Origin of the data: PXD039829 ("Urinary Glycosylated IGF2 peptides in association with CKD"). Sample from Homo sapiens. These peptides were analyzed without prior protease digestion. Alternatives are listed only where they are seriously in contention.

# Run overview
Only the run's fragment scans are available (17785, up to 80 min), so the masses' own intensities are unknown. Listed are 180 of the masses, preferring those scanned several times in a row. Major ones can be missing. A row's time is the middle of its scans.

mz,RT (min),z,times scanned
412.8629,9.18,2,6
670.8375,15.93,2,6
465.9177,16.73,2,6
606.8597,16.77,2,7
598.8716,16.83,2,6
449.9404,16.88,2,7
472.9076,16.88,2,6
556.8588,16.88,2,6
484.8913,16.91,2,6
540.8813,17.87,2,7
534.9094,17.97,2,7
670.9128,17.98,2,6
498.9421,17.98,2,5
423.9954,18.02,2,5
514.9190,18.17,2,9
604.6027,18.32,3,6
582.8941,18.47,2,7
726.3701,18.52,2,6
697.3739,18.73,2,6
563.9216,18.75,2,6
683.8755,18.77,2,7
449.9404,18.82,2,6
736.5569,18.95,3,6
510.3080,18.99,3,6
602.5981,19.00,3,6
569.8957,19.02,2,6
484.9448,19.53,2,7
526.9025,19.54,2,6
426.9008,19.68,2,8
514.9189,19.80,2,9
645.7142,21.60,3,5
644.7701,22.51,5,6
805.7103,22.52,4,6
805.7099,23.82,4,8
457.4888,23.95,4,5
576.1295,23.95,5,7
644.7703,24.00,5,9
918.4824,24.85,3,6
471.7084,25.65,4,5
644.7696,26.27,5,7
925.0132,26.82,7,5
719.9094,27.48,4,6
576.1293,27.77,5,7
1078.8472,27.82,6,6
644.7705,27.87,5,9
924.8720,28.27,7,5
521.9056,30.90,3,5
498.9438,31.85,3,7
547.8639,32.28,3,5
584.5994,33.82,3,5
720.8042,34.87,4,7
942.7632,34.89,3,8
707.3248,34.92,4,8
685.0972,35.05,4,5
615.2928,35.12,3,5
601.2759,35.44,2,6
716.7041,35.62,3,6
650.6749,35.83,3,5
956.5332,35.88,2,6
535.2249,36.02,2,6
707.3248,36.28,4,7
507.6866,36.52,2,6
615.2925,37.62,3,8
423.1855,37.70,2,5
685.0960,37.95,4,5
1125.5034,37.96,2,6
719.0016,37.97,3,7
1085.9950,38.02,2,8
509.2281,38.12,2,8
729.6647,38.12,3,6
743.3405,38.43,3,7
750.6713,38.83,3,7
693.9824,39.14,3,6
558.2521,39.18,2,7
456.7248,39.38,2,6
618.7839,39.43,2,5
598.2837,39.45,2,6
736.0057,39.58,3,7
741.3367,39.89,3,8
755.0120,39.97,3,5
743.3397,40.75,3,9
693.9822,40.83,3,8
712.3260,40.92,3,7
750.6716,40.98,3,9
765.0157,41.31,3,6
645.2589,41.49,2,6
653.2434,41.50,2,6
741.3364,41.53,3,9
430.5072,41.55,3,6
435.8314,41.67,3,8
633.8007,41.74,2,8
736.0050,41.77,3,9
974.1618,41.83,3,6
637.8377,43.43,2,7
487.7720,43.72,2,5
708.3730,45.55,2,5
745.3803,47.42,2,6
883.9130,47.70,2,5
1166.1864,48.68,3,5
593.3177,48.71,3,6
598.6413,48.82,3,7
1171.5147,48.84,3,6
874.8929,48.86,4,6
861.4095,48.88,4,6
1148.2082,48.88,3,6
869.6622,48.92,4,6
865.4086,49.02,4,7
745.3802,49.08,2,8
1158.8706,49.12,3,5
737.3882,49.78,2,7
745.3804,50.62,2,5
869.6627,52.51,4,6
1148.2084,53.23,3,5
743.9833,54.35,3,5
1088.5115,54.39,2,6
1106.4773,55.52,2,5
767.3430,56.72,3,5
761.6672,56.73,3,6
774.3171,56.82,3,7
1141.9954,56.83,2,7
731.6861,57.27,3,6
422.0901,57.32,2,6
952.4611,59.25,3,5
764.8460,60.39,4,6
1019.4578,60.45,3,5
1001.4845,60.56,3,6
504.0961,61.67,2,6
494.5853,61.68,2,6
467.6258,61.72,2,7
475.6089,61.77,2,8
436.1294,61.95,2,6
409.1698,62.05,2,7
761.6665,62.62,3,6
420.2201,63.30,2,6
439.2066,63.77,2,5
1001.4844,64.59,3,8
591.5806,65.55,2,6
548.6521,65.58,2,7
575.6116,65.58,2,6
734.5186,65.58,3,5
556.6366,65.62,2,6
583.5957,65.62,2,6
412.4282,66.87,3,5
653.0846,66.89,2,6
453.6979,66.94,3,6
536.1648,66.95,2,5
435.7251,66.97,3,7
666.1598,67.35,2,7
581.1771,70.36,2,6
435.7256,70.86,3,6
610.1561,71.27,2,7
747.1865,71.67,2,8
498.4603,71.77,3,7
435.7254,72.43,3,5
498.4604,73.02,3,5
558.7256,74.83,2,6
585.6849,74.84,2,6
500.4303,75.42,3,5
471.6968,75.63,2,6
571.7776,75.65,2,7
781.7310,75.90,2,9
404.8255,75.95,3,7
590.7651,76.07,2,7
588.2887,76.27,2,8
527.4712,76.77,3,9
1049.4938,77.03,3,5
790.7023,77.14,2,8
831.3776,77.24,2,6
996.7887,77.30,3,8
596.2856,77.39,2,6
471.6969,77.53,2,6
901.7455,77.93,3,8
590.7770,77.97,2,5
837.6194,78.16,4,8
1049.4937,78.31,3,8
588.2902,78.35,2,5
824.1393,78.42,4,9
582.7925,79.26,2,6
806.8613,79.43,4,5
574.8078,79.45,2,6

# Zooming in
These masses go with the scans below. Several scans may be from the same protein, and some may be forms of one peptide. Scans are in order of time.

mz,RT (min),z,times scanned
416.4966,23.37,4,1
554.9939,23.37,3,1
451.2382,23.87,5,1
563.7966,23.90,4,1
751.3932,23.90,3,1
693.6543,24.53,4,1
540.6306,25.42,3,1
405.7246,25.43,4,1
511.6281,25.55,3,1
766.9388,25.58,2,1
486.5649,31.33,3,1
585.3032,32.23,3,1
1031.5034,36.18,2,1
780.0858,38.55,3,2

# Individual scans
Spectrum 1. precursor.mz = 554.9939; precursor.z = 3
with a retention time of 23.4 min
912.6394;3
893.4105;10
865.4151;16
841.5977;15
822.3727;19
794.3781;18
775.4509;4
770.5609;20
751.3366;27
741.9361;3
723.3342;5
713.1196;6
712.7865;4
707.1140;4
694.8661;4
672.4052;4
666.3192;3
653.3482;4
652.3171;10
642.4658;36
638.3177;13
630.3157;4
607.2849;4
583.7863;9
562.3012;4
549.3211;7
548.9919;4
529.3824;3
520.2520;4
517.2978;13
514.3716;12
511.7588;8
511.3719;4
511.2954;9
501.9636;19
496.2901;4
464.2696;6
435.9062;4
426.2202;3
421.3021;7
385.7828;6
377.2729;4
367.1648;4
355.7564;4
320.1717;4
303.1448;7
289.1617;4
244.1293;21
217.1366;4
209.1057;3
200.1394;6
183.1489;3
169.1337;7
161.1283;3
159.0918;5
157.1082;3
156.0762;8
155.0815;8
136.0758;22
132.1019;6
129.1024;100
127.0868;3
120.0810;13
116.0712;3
Assigned peaks: {"y1": 132.10, "y4": 514.37, "y5": 642.47, "y6": 770.56, "y6^2": 385.78, "y7": 841.60, "y7^2": 421.30, "y8": 912.64, "y13^2": 672.41, "b2": 320.17, "b4": 520.25, "b5": 607.28, "b7": 751.34, "b8": 822.37, "b9": 893.41, "b12^2": 653.35, "y6-NH3^2": 377.27, "y14-NH3^2": 741.94, "b2-NH3": 303.14, "b7-H2O^2": 367.16, "a8": 794.38, "a9": 865.42, "p-H2O^3": 548.99, "p-NH3^3": 549.32, "int KRLL": 511.37, "immonium Y": 136.08}
Candidate peptides:
* YREASSGAAKKRLLL, 0.99
Protein: Collagen alpha-1(VI) chain (COL6A1, P12109)

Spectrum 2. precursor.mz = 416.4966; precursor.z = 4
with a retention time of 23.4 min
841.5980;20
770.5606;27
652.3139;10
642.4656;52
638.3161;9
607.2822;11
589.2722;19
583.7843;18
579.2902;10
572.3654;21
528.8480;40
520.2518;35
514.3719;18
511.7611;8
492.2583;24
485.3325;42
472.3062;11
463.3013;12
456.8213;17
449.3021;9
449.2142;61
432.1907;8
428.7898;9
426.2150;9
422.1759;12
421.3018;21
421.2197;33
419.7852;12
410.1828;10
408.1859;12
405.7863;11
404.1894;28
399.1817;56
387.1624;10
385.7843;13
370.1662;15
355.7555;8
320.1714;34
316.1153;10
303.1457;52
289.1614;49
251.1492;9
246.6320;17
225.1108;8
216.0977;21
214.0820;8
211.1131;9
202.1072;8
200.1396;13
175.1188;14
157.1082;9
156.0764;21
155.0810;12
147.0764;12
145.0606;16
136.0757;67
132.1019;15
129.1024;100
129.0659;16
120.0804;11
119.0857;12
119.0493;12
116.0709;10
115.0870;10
The same neutral mass as scan 1, at another charge and at about the same time. The peaks in common include scan 1's b5, y1, y4, y5, y6, y6^2, y7 and y7^2.
Assigned peaks: {"y1": 132.10, "y4": 514.37, "y5": 642.47, "y6": 770.56, "y6^2": 385.78, "y7": 841.60, "y7^2": 421.30, "y8^2": 456.82, "y9^2": 485.33, "y10^2": 528.85, "y11^2": 572.37, "b2": 320.17, "b3": 449.21, "b3^2": 225.11, "b4": 520.25, "b5": 607.28, "b2-NH3": 303.15, "b3-NH3": 432.19, "b5-H2O": 589.27, "a3": 421.22, "a4": 492.26, "a5": 579.29, "int GA": 129.07, "int SG": 145.06, "int AK": 200.14, "int SGA": 216.10, "immonium Y": 136.08}
Candidate peptides:
* YREASSGAAKKRLLL, 0.99
Protein: Collagen alpha-1(VI) chain (COL6A1, P12109)

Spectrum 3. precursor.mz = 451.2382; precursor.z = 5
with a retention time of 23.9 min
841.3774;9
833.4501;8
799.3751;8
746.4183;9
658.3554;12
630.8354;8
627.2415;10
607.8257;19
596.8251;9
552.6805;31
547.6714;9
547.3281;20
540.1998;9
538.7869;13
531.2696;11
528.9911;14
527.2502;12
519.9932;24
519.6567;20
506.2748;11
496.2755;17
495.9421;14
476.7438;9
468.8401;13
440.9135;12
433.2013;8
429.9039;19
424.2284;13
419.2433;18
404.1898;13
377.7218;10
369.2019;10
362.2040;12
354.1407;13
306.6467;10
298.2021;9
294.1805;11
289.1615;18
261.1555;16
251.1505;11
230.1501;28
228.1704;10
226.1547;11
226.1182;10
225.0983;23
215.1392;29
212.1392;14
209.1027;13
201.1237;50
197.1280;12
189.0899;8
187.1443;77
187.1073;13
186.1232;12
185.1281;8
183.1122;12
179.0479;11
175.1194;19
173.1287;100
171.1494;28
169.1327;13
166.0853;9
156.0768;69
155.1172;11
Assigned peaks: {"y2": 261.16, "y3": 362.20, "y5^3": 183.11, "y7": 746.42, "y8": 833.45, "b2": 215.14, "b8^3": 294.18, "y6-NH3": 658.36, "b2-H2O": 197.13, "a2": 187.14, "int SHE": 354.14}
Candidate peptides:
* LTVKTISHESGEHSAQGKTKN, 0.90
Protein: Endomucin (EMCN, Q9ULC0)

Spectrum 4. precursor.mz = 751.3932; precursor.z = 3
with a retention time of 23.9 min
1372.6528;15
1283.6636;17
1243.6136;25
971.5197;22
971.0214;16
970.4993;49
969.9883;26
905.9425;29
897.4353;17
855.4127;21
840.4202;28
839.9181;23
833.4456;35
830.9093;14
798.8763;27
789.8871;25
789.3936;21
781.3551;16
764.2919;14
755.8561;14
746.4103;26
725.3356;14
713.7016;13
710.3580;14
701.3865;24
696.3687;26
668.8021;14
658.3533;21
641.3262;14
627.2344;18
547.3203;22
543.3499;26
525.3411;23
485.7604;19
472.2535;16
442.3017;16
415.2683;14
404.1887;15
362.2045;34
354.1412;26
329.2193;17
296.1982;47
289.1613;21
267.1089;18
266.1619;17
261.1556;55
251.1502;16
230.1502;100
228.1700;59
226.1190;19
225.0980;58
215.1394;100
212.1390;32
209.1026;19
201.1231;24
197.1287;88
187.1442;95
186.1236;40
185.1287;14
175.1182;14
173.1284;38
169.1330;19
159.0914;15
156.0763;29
The same neutral mass as scan 3, in a different charge state and at about the same time. Shared peaks include scan 3's b2, y2, y3, y7 and y8.
Assigned peaks: {"y2": 261.16, "y3": 362.20, "y5": 547.32, "y7": 746.41, "y8": 833.45, "y9": 970.50, "y9^2": 485.76, "y12": 1243.61, "y13": 1372.65, "y15^2": 798.88, "y16^2": 855.41, "y17^2": 905.94, "y18^2": 969.99, "y20^3": 713.70, "b2": 215.14, "b4": 442.30, "b5": 543.35, "b13^2": 710.36, "b15^2": 789.39, "y6-NH3": 658.35, "y17-NH3^2": 897.44, "b2-H2O": 197.13, "b3-H2O": 296.20, "b5-H2O": 525.34, "a2": 187.14, "int TV-CO": 173.13, "int GK": 186.12, "int TV": 201.12, "int KT-H2O": 212.14, "int SH": 225.10, "int VK": 228.17, "int KT": 230.15, "int HE": 267.11, "int TVK": 329.22, "int SHE": 354.14, "int GKTK": 415.27}
Candidate peptides:
* LTVKTISHESGEHSAQGKTKN, 0.99
Protein: Endomucin (EMCN, Q9ULC0)

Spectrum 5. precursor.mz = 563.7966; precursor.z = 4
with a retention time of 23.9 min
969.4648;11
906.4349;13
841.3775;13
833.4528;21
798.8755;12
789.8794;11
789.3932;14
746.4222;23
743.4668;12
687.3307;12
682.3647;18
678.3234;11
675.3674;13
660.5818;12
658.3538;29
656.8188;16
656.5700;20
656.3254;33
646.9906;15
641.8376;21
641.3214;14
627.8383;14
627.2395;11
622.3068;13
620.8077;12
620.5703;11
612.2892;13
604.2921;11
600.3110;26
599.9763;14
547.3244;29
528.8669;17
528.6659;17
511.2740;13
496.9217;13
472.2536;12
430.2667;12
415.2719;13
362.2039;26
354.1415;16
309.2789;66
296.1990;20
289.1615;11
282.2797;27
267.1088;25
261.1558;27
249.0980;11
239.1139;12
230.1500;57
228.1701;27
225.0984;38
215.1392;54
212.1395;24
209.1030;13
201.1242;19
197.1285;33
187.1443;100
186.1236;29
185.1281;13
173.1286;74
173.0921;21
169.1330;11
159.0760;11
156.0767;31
Same neutral mass as scan 4, in a different charge state and at about the same time. Shared peaks include scan 4's b2, b15^2, y2, y3, y5, y7, y8 and y15^2.
Assigned peaks: {"y2": 261.16, "y3": 362.20, "y5": 547.32, "y6": 675.37, "y7": 746.42, "y8": 833.45, "y12^2": 622.31, "y15^2": 798.88, "y17^3": 604.29, "y18^3": 646.99, "b2": 215.14, "b7": 743.47, "b12^2": 641.84, "b15^2": 789.39, "y3-NH3^2": 173.09, "y6-NH3": 658.35, "y13-NH3^2": 678.32, "y15-H2O^2": 789.88, "b2-H2O": 197.13, "b3-H2O": 296.20, "a2": 187.14, "int SHE": 354.14, "int TVKT": 430.27}
Candidate peptides:
* LTVKTISHESGEHSAQGKTKN, 0.99
Protein: Endomucin (EMCN, Q9ULC0)

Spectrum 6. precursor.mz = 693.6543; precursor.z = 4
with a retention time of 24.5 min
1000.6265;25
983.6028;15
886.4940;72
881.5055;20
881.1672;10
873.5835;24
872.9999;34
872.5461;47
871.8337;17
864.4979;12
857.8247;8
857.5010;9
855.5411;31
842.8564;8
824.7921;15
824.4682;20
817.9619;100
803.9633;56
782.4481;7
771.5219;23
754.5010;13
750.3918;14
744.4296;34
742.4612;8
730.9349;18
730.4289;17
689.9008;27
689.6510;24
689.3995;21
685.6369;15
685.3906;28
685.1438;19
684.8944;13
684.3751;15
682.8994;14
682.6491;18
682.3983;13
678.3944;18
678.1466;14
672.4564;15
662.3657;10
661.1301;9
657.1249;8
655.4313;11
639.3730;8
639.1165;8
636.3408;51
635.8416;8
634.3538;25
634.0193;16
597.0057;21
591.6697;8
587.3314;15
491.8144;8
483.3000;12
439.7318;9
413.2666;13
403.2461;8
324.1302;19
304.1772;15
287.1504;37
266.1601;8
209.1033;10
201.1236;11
Assigned peaks: {"y6": 672.46, "y7": 771.52, "y9": 1000.63, "b2": 304.18, "b3": 403.25, "b5": 587.33, "b6": 750.39, "b7^2": 439.73, "b13^2": 744.43, "b14^2": 817.96, "b15^2": 886.49, "b16^3": 634.02, "b21^3": 824.47, "b22^3": 857.50, "b23^3": 881.17, "y6-NH3": 655.43, "y7-NH3": 754.50, "y8-NH3": 855.54, "y9-NH3": 983.60, "y9-H2O^2": 491.81, "b2-NH3": 287.15, "p-NH3^4": 689.40, "int TV": 201.12, "b16^3 isotope": 634.35, "p-NH3^4 isotope": 689.65, "p-NH3^4 2nd isotope": 689.90, "b23^3 isotope": 881.51}
Candidate peptides:
* FRVPSYQALLRGVFHQTVSRKVAL-[Amidated], 0.99
Protein: Collagen alpha-1(VI) chain (COL6A1, P12109)

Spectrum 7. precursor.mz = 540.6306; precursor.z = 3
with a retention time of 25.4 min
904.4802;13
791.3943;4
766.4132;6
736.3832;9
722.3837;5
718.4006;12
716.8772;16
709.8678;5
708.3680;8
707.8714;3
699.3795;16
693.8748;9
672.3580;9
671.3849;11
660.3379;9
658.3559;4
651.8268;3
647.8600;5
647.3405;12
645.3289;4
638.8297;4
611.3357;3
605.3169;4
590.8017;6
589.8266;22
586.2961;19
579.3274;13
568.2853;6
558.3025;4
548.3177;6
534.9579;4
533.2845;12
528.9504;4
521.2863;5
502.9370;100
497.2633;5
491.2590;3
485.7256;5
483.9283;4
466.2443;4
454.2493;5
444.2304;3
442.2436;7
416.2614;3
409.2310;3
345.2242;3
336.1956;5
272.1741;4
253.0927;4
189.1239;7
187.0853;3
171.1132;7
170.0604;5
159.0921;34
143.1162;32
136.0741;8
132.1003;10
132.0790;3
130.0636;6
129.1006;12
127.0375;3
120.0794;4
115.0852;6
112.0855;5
Assigned peaks: {"y1": 132.10, "y2": 189.12, "y4": 416.26, "y5": 579.33, "y10^2": 589.83, "y11^2": 647.34, "y12^3": 483.93, "b2": 171.11, "b4": 442.24, "b6": 586.30, "b7": 699.38, "b9^2": 521.29, "y6-NH3": 718.40, "y7-NH3": 904.48, "y11-NH3^2": 638.83, "y12-NH3^2": 716.88, "y13-NH3^2": 766.41, "b6-H2O": 568.29, "b11-NH3^2": 672.36, "b12-NH3^2": 707.87, "b13-NH3^2": 736.38, "a2": 143.12, "a6": 558.30, "a7": 671.38, "p-NH3^3": 534.96, "immonium Y": 136.07, "immonium W": 159.09}
Candidate peptides:
* AVRDGSLWRYRAGL, 0.99
Protein: Extracellular superoxide dismutase [Cu-Zn] (SOD3, P08294)

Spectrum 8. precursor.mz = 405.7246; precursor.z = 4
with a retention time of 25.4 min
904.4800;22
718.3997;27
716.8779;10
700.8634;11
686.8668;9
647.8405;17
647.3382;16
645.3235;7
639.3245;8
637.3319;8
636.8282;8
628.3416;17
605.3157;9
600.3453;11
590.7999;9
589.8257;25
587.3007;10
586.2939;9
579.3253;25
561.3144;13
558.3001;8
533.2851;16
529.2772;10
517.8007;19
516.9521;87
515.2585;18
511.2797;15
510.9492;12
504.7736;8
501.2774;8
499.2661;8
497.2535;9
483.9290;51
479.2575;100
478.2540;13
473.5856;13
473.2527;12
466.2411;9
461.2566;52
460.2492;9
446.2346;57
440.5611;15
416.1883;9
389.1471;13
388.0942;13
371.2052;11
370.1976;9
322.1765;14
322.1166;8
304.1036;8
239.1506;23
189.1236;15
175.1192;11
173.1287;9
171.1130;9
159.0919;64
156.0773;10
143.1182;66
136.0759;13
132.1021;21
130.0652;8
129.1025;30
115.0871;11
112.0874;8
The same neutral mass as scan 7, at another charge and at about the same time. Recurring here: scan 7's b2, b6, y1, y2, y5, y10^2, y11^2 and y12^3.
Assigned peaks: {"y1": 132.10, "y2": 189.12, "y5": 579.33, "y7^2": 461.26, "y8^2": 517.80, "y9^2": 561.31, "y10^2": 589.83, "y11^2": 647.34, "y12^3": 483.93, "y13^3": 516.95, "b2": 171.11, "b5": 499.27, "b6": 586.29, "y6-NH3": 718.40, "y7-NH3": 904.48, "y12-NH3^2": 716.88, "a2": 143.12, "a6": 558.30, "int VRD": 371.21, "int RDGS": 416.19, "immonium R-NH3": 112.09, "immonium Y": 136.08, "immonium W": 159.09, "y11^2 isotope": 647.84}
Candidate peptides:
* AVRDGSLWRYRAGL, 0.99
Protein: Extracellular superoxide dismutase [Cu-Zn] (SOD3, P08294)

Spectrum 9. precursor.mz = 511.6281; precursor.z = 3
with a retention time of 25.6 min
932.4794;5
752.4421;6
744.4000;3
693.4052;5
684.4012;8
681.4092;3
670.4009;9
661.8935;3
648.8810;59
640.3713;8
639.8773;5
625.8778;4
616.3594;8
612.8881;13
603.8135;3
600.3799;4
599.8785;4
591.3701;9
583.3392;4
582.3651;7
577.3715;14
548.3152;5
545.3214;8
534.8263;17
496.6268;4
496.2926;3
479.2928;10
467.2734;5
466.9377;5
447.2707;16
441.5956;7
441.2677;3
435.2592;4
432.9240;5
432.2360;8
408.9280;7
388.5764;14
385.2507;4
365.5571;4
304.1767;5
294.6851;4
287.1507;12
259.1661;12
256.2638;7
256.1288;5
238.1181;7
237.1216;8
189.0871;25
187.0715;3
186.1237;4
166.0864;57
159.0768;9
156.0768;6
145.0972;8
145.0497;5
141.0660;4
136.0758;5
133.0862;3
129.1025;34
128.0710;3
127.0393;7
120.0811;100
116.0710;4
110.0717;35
Assigned peaks: {"y1": 166.09, "y2": 237.12, "y12^2": 693.41, "b2": 304.18, "b3": 432.24, "b4": 545.32, "b5": 616.36, "b7^2": 435.26, "b9^2": 534.83, "b10^2": 591.37, "b11^2": 648.88, "b12^2": 684.40, "b2-NH3": 287.15, "b10-H2O^2": 582.37, "b11-H2O^2": 639.88, "b11-NH3^2": 640.37, "int DA-CO": 159.08, "int DA": 187.07, "int PRAKLD": 681.41, "immonium F": 120.08}
Candidate peptides:
* FRQLAPRAKLDAF, 0.99
Protein: Extracellular superoxide dismutase [Cu-Zn] (SOD3, P08294)

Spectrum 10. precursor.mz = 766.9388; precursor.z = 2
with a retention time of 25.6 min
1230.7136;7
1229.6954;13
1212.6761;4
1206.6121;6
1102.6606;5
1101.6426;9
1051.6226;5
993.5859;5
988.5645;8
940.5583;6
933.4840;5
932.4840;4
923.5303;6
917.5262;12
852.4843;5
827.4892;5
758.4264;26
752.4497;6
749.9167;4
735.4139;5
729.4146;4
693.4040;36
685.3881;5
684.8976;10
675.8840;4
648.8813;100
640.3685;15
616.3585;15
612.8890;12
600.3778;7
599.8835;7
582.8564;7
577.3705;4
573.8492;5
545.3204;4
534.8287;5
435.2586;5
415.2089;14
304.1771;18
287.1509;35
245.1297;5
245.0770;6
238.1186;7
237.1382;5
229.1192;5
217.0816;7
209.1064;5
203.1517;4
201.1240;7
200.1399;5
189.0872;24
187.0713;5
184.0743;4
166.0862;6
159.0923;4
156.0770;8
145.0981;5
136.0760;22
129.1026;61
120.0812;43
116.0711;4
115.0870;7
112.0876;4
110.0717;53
Same neutral mass as scan 9, at another charge and at about the same time. Recurring here: scan 9's b2, b4, b5, b7^2, b9^2, b11^2, y1 and y12^2.
Assigned peaks: {"y1": 166.09, "y8": 917.53, "y9": 988.56, "y10": 1101.64, "y11": 1229.70, "y12^2": 693.40, "b2": 304.18, "b4": 545.32, "b5": 616.36, "b7^2": 435.26, "b8": 940.56, "b9^2": 534.83, "b11^2": 648.88, "y11-NH3": 1212.68, "y12-NH3^2": 684.90, "b2-NH3": 287.15, "b3-NH3": 415.21, "b7-NH3": 852.48, "b8-NH3": 923.53, "b9-NH3": 1051.62, "b10-NH3^2": 582.86, "b11-NH3^2": 640.37, "b12-NH3^2": 675.88, "p-NH3^2": 758.43, "int DA": 187.07, "int AK": 200.14, "int LD-CO": 201.12, "int LD": 229.12, "immonium R-NH3": 112.09, "immonium F": 120.08}
Candidate peptides:
* FRQLAPRAKLDAF, 0.99
Protein: Extracellular superoxide dismutase [Cu-Zn] (SOD3, P08294)

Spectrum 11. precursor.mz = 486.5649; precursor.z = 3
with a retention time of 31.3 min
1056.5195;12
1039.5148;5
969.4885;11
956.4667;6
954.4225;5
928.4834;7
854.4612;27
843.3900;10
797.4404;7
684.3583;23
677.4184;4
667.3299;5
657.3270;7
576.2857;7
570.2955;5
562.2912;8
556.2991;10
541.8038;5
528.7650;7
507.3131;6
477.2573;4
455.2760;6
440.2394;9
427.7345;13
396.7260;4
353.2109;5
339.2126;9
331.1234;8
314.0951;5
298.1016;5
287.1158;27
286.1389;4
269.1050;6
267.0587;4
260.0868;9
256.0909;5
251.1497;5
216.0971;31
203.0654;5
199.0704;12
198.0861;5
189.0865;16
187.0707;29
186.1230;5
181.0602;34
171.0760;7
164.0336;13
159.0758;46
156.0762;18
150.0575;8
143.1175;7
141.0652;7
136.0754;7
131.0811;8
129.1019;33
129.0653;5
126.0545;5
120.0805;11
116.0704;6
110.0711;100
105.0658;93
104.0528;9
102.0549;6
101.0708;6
Assigned peaks: {"y1": 150.06, "y2": 287.12, "y4": 556.30, "y5": 684.36, "y6": 797.44, "y7": 854.46, "y7^2": 427.73, "y8": 969.49, "y9": 1056.52, "y9^2": 528.77, "b2": 216.10, "b3": 331.12, "y2-H2O": 269.11, "y5-NH3": 667.33, "b2-H2O": 198.09, "b2-NH3": 199.07, "b3-NH3": 314.10, "int SDG": 260.09, "int DGL": 286.14, "immonium Q": 101.07, "immonium M": 104.05, "immonium H": 110.07}
Candidate peptides:
* SQDASDGLQRLHM, 0.99
Protein: Endothelial protein C receptor (PROCR, Q9UNN8)

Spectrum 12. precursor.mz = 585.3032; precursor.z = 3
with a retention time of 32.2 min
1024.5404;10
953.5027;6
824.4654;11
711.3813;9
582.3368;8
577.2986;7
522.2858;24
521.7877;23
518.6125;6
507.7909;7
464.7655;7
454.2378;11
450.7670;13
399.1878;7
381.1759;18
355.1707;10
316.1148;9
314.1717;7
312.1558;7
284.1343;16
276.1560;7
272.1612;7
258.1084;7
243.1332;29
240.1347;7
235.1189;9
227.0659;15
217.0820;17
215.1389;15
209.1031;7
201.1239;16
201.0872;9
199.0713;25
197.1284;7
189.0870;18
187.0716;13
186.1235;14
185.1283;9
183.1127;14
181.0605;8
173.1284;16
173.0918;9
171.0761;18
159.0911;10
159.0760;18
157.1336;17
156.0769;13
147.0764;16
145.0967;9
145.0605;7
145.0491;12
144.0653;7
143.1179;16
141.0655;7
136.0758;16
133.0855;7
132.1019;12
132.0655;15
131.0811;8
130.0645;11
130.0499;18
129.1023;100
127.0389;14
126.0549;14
Assigned peaks: {"y1": 147.08, "y2": 284.13, "y3": 355.17, "y4": 454.24, "y5": 582.34, "y6": 711.38, "y7": 824.47, "y8": 953.50, "y9": 1024.54, "y10^2": 577.30, "b2": 217.08, "y1-NH3": 130.05, "b2-H2O": 199.07, "b3-H2O": 312.16, "b4-H2O": 399.19, "a2": 189.09, "int LSA": 272.16, "int AIE": 314.17}
Candidate peptides:
* ESLSAIEAELEKVAHQ, 0.99
Protein: Chromogranin-A (CHGA, P10645)

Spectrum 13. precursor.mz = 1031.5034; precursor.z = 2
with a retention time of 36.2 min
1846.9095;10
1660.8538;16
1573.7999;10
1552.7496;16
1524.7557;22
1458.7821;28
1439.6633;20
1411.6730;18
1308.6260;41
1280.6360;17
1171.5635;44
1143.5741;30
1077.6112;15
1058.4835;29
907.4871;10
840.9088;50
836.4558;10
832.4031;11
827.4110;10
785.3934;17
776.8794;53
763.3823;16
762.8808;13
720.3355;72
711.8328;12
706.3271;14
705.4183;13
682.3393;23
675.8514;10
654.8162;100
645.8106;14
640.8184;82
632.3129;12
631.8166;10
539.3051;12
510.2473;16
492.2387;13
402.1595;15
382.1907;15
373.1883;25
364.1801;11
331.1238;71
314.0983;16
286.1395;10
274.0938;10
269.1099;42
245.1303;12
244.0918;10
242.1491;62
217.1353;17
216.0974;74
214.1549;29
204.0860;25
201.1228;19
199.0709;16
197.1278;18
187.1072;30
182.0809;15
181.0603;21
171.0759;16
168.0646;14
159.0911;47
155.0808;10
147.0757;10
Compared with scan 11, this peptide measures about 604.32 Da heavier. The peaks in common include scan 11's b2 and b3. Shifted by that mass: that scan's y7 to 1458.78 (y12 here), y8 to 1573.80 (y13 here), y9 to 1660.85 (y14 here).
Assigned peaks: {"y1": 182.08, "y2": 269.11, "y12": 1458.78, "y13": 1573.80, "y14": 1660.85, "y16": 1846.91, "b2": 216.10, "b3": 331.12, "b4": 402.16, "b10": 1058.48, "b11": 1171.56, "b12": 1308.63, "b12^2": 654.82, "b13": 1439.66, "b13^2": 720.34, "b14": 1552.75, "b14^2": 776.88, "b15^2": 840.91, "y4-H2O": 492.24, "b2-NH3": 199.07, "b3-NH3": 314.10, "b12-H2O^2": 645.81, "b15-NH3^2": 832.40, "a11": 1143.57, "a12": 1280.64, "a13": 1411.67, "a14": 1524.76, "int IS": 201.12, "int LQ-CO": 214.15, "int ML-CO": 217.14, "int LQ": 242.15, "int QD": 244.09, "int ML": 245.13, "int DGL": 286.14, "int MLQ": 373.19, "int LHM": 382.19, "int HMLQ": 510.25}
Candidate peptides:
* SQDASDGLQRLHMLQISY, 0.99
Protein: Endothelial protein C receptor (PROCR, Q9UNN8)

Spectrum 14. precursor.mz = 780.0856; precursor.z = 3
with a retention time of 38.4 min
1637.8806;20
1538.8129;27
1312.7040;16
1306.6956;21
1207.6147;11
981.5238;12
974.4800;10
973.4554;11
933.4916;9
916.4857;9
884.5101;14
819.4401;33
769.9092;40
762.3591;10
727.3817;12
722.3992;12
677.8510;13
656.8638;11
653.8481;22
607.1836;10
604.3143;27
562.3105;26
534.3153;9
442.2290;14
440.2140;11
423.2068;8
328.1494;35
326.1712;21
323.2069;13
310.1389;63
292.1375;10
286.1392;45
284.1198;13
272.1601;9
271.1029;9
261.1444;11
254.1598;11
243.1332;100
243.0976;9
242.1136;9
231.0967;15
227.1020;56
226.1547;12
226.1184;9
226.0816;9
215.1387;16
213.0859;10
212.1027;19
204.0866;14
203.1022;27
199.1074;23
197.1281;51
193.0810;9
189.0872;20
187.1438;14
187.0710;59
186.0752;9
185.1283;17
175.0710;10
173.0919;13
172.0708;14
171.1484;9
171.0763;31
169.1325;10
Assigned peaks: {"y2": 261.14, "y5": 604.31, "b2": 185.13, "b7": 722.40, "b12": 1312.70, "b12^2": 656.86, "b14": 1538.81, "b14^2": 769.91, "b15": 1637.88, "b15^2": 819.44, "y2-H2O": 243.13, "int PET-H2O": 310.14, "int PEV": 326.17, "int PET": 328.15}
Candidate peptides:
* LAFPGHVFSRSLPEVPETIEL, 0.90
Protein: Basement membrane-specific heparan sulfate proteoglycan core protein (HSPG2, P98160)

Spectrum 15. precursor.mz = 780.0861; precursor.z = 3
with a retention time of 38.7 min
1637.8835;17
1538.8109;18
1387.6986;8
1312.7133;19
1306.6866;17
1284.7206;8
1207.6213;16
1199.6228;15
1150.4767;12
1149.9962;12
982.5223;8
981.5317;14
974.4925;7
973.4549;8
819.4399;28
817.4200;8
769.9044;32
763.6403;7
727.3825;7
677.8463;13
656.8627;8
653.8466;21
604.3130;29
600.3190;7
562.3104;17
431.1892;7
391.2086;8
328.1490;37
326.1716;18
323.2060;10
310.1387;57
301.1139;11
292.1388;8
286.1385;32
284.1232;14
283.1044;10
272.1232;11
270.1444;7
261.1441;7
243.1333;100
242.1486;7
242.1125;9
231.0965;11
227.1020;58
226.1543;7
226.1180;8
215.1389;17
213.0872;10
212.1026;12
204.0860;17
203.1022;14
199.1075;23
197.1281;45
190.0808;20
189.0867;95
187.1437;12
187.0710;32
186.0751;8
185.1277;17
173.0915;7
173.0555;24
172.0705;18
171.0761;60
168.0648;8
Same precursor as scan 14 and at about the same time. Recurring here: scan 14's b12, b12^2, b14, b14^2, b15, b15^2, y2 and y5.
Assigned peaks: {"y2": 261.14, "y5": 604.31, "b2": 185.13, "b11": 1199.62, "b11^2": 600.32, "b12": 1312.71, "b12^2": 656.86, "b14": 1538.81, "b14^2": 769.90, "b15": 1637.88, "b15^2": 819.44, "y2-H2O": 243.13, "b18-NH3^2": 974.49, "a12": 1284.72, "int PGH": 292.14, "int PET-H2O": 310.14, "int PEV": 326.17, "int PET": 328.15, "int FSR": 391.21}
Candidate peptides:
* LAFPGHVFSRSLPEVPETIEL, 0.90
Protein: Basement membrane-specific heparan sulfate proteoglycan core protein (HSPG2, P98160)

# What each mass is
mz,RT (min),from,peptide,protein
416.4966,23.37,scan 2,YREASSGAAKKRLLL,COL6A1
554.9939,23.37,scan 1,YREASSGAAKKRLLL,COL6A1
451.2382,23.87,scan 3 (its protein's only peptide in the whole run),LTVKTISHESGEHSAQGKTKN,EMCN (rests on one peptide)
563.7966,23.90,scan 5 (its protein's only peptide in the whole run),LTVKTISHESGEHSAQGKTKN,EMCN (rests on one peptide)
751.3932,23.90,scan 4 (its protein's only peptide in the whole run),LTVKTISHESGEHSAQGKTKN,EMCN (rests on one peptide)
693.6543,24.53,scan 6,FRVPSYQALLRGVFHQTVSRKVAL-[Amidated],COL6A1
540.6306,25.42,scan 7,AVRDGSLWRYRAGL,SOD3
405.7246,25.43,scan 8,AVRDGSLWRYRAGL,SOD3
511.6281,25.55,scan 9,FRQLAPRAKLDAF,SOD3
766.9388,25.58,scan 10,FRQLAPRAKLDAF,SOD3
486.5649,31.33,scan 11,SQDASDGLQRLHM,PROCR
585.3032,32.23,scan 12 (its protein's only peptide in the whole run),ESLSAIEAELEKVAHQ,CHGA (rests on one peptide)
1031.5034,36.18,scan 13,SQDASDGLQRLHMLQISY,PROCR
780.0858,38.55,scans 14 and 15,LAFPGHVFSRSLPEVPETIEL,HSPG2

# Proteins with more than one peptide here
- Scans 1, 2 and 6: 2 peptides of Collagen alpha-1(VI) chain (COL6A1, P12109). These scans cover residues 927-941 and 1004-1027 of its 1028 residues.
- Scans 7, 8, 9 and 10: 2 peptides of Extracellular superoxide dismutase [Cu-Zn] (SOD3, P08294). These scans cover residues 84-96 and 150-163 of its 240 residues.
- Scans 11 and 13: 2 peptides of Endothelial protein C receptor (PROCR, Q9UNN8). These scans cover residues 18-35 of its 238 residues.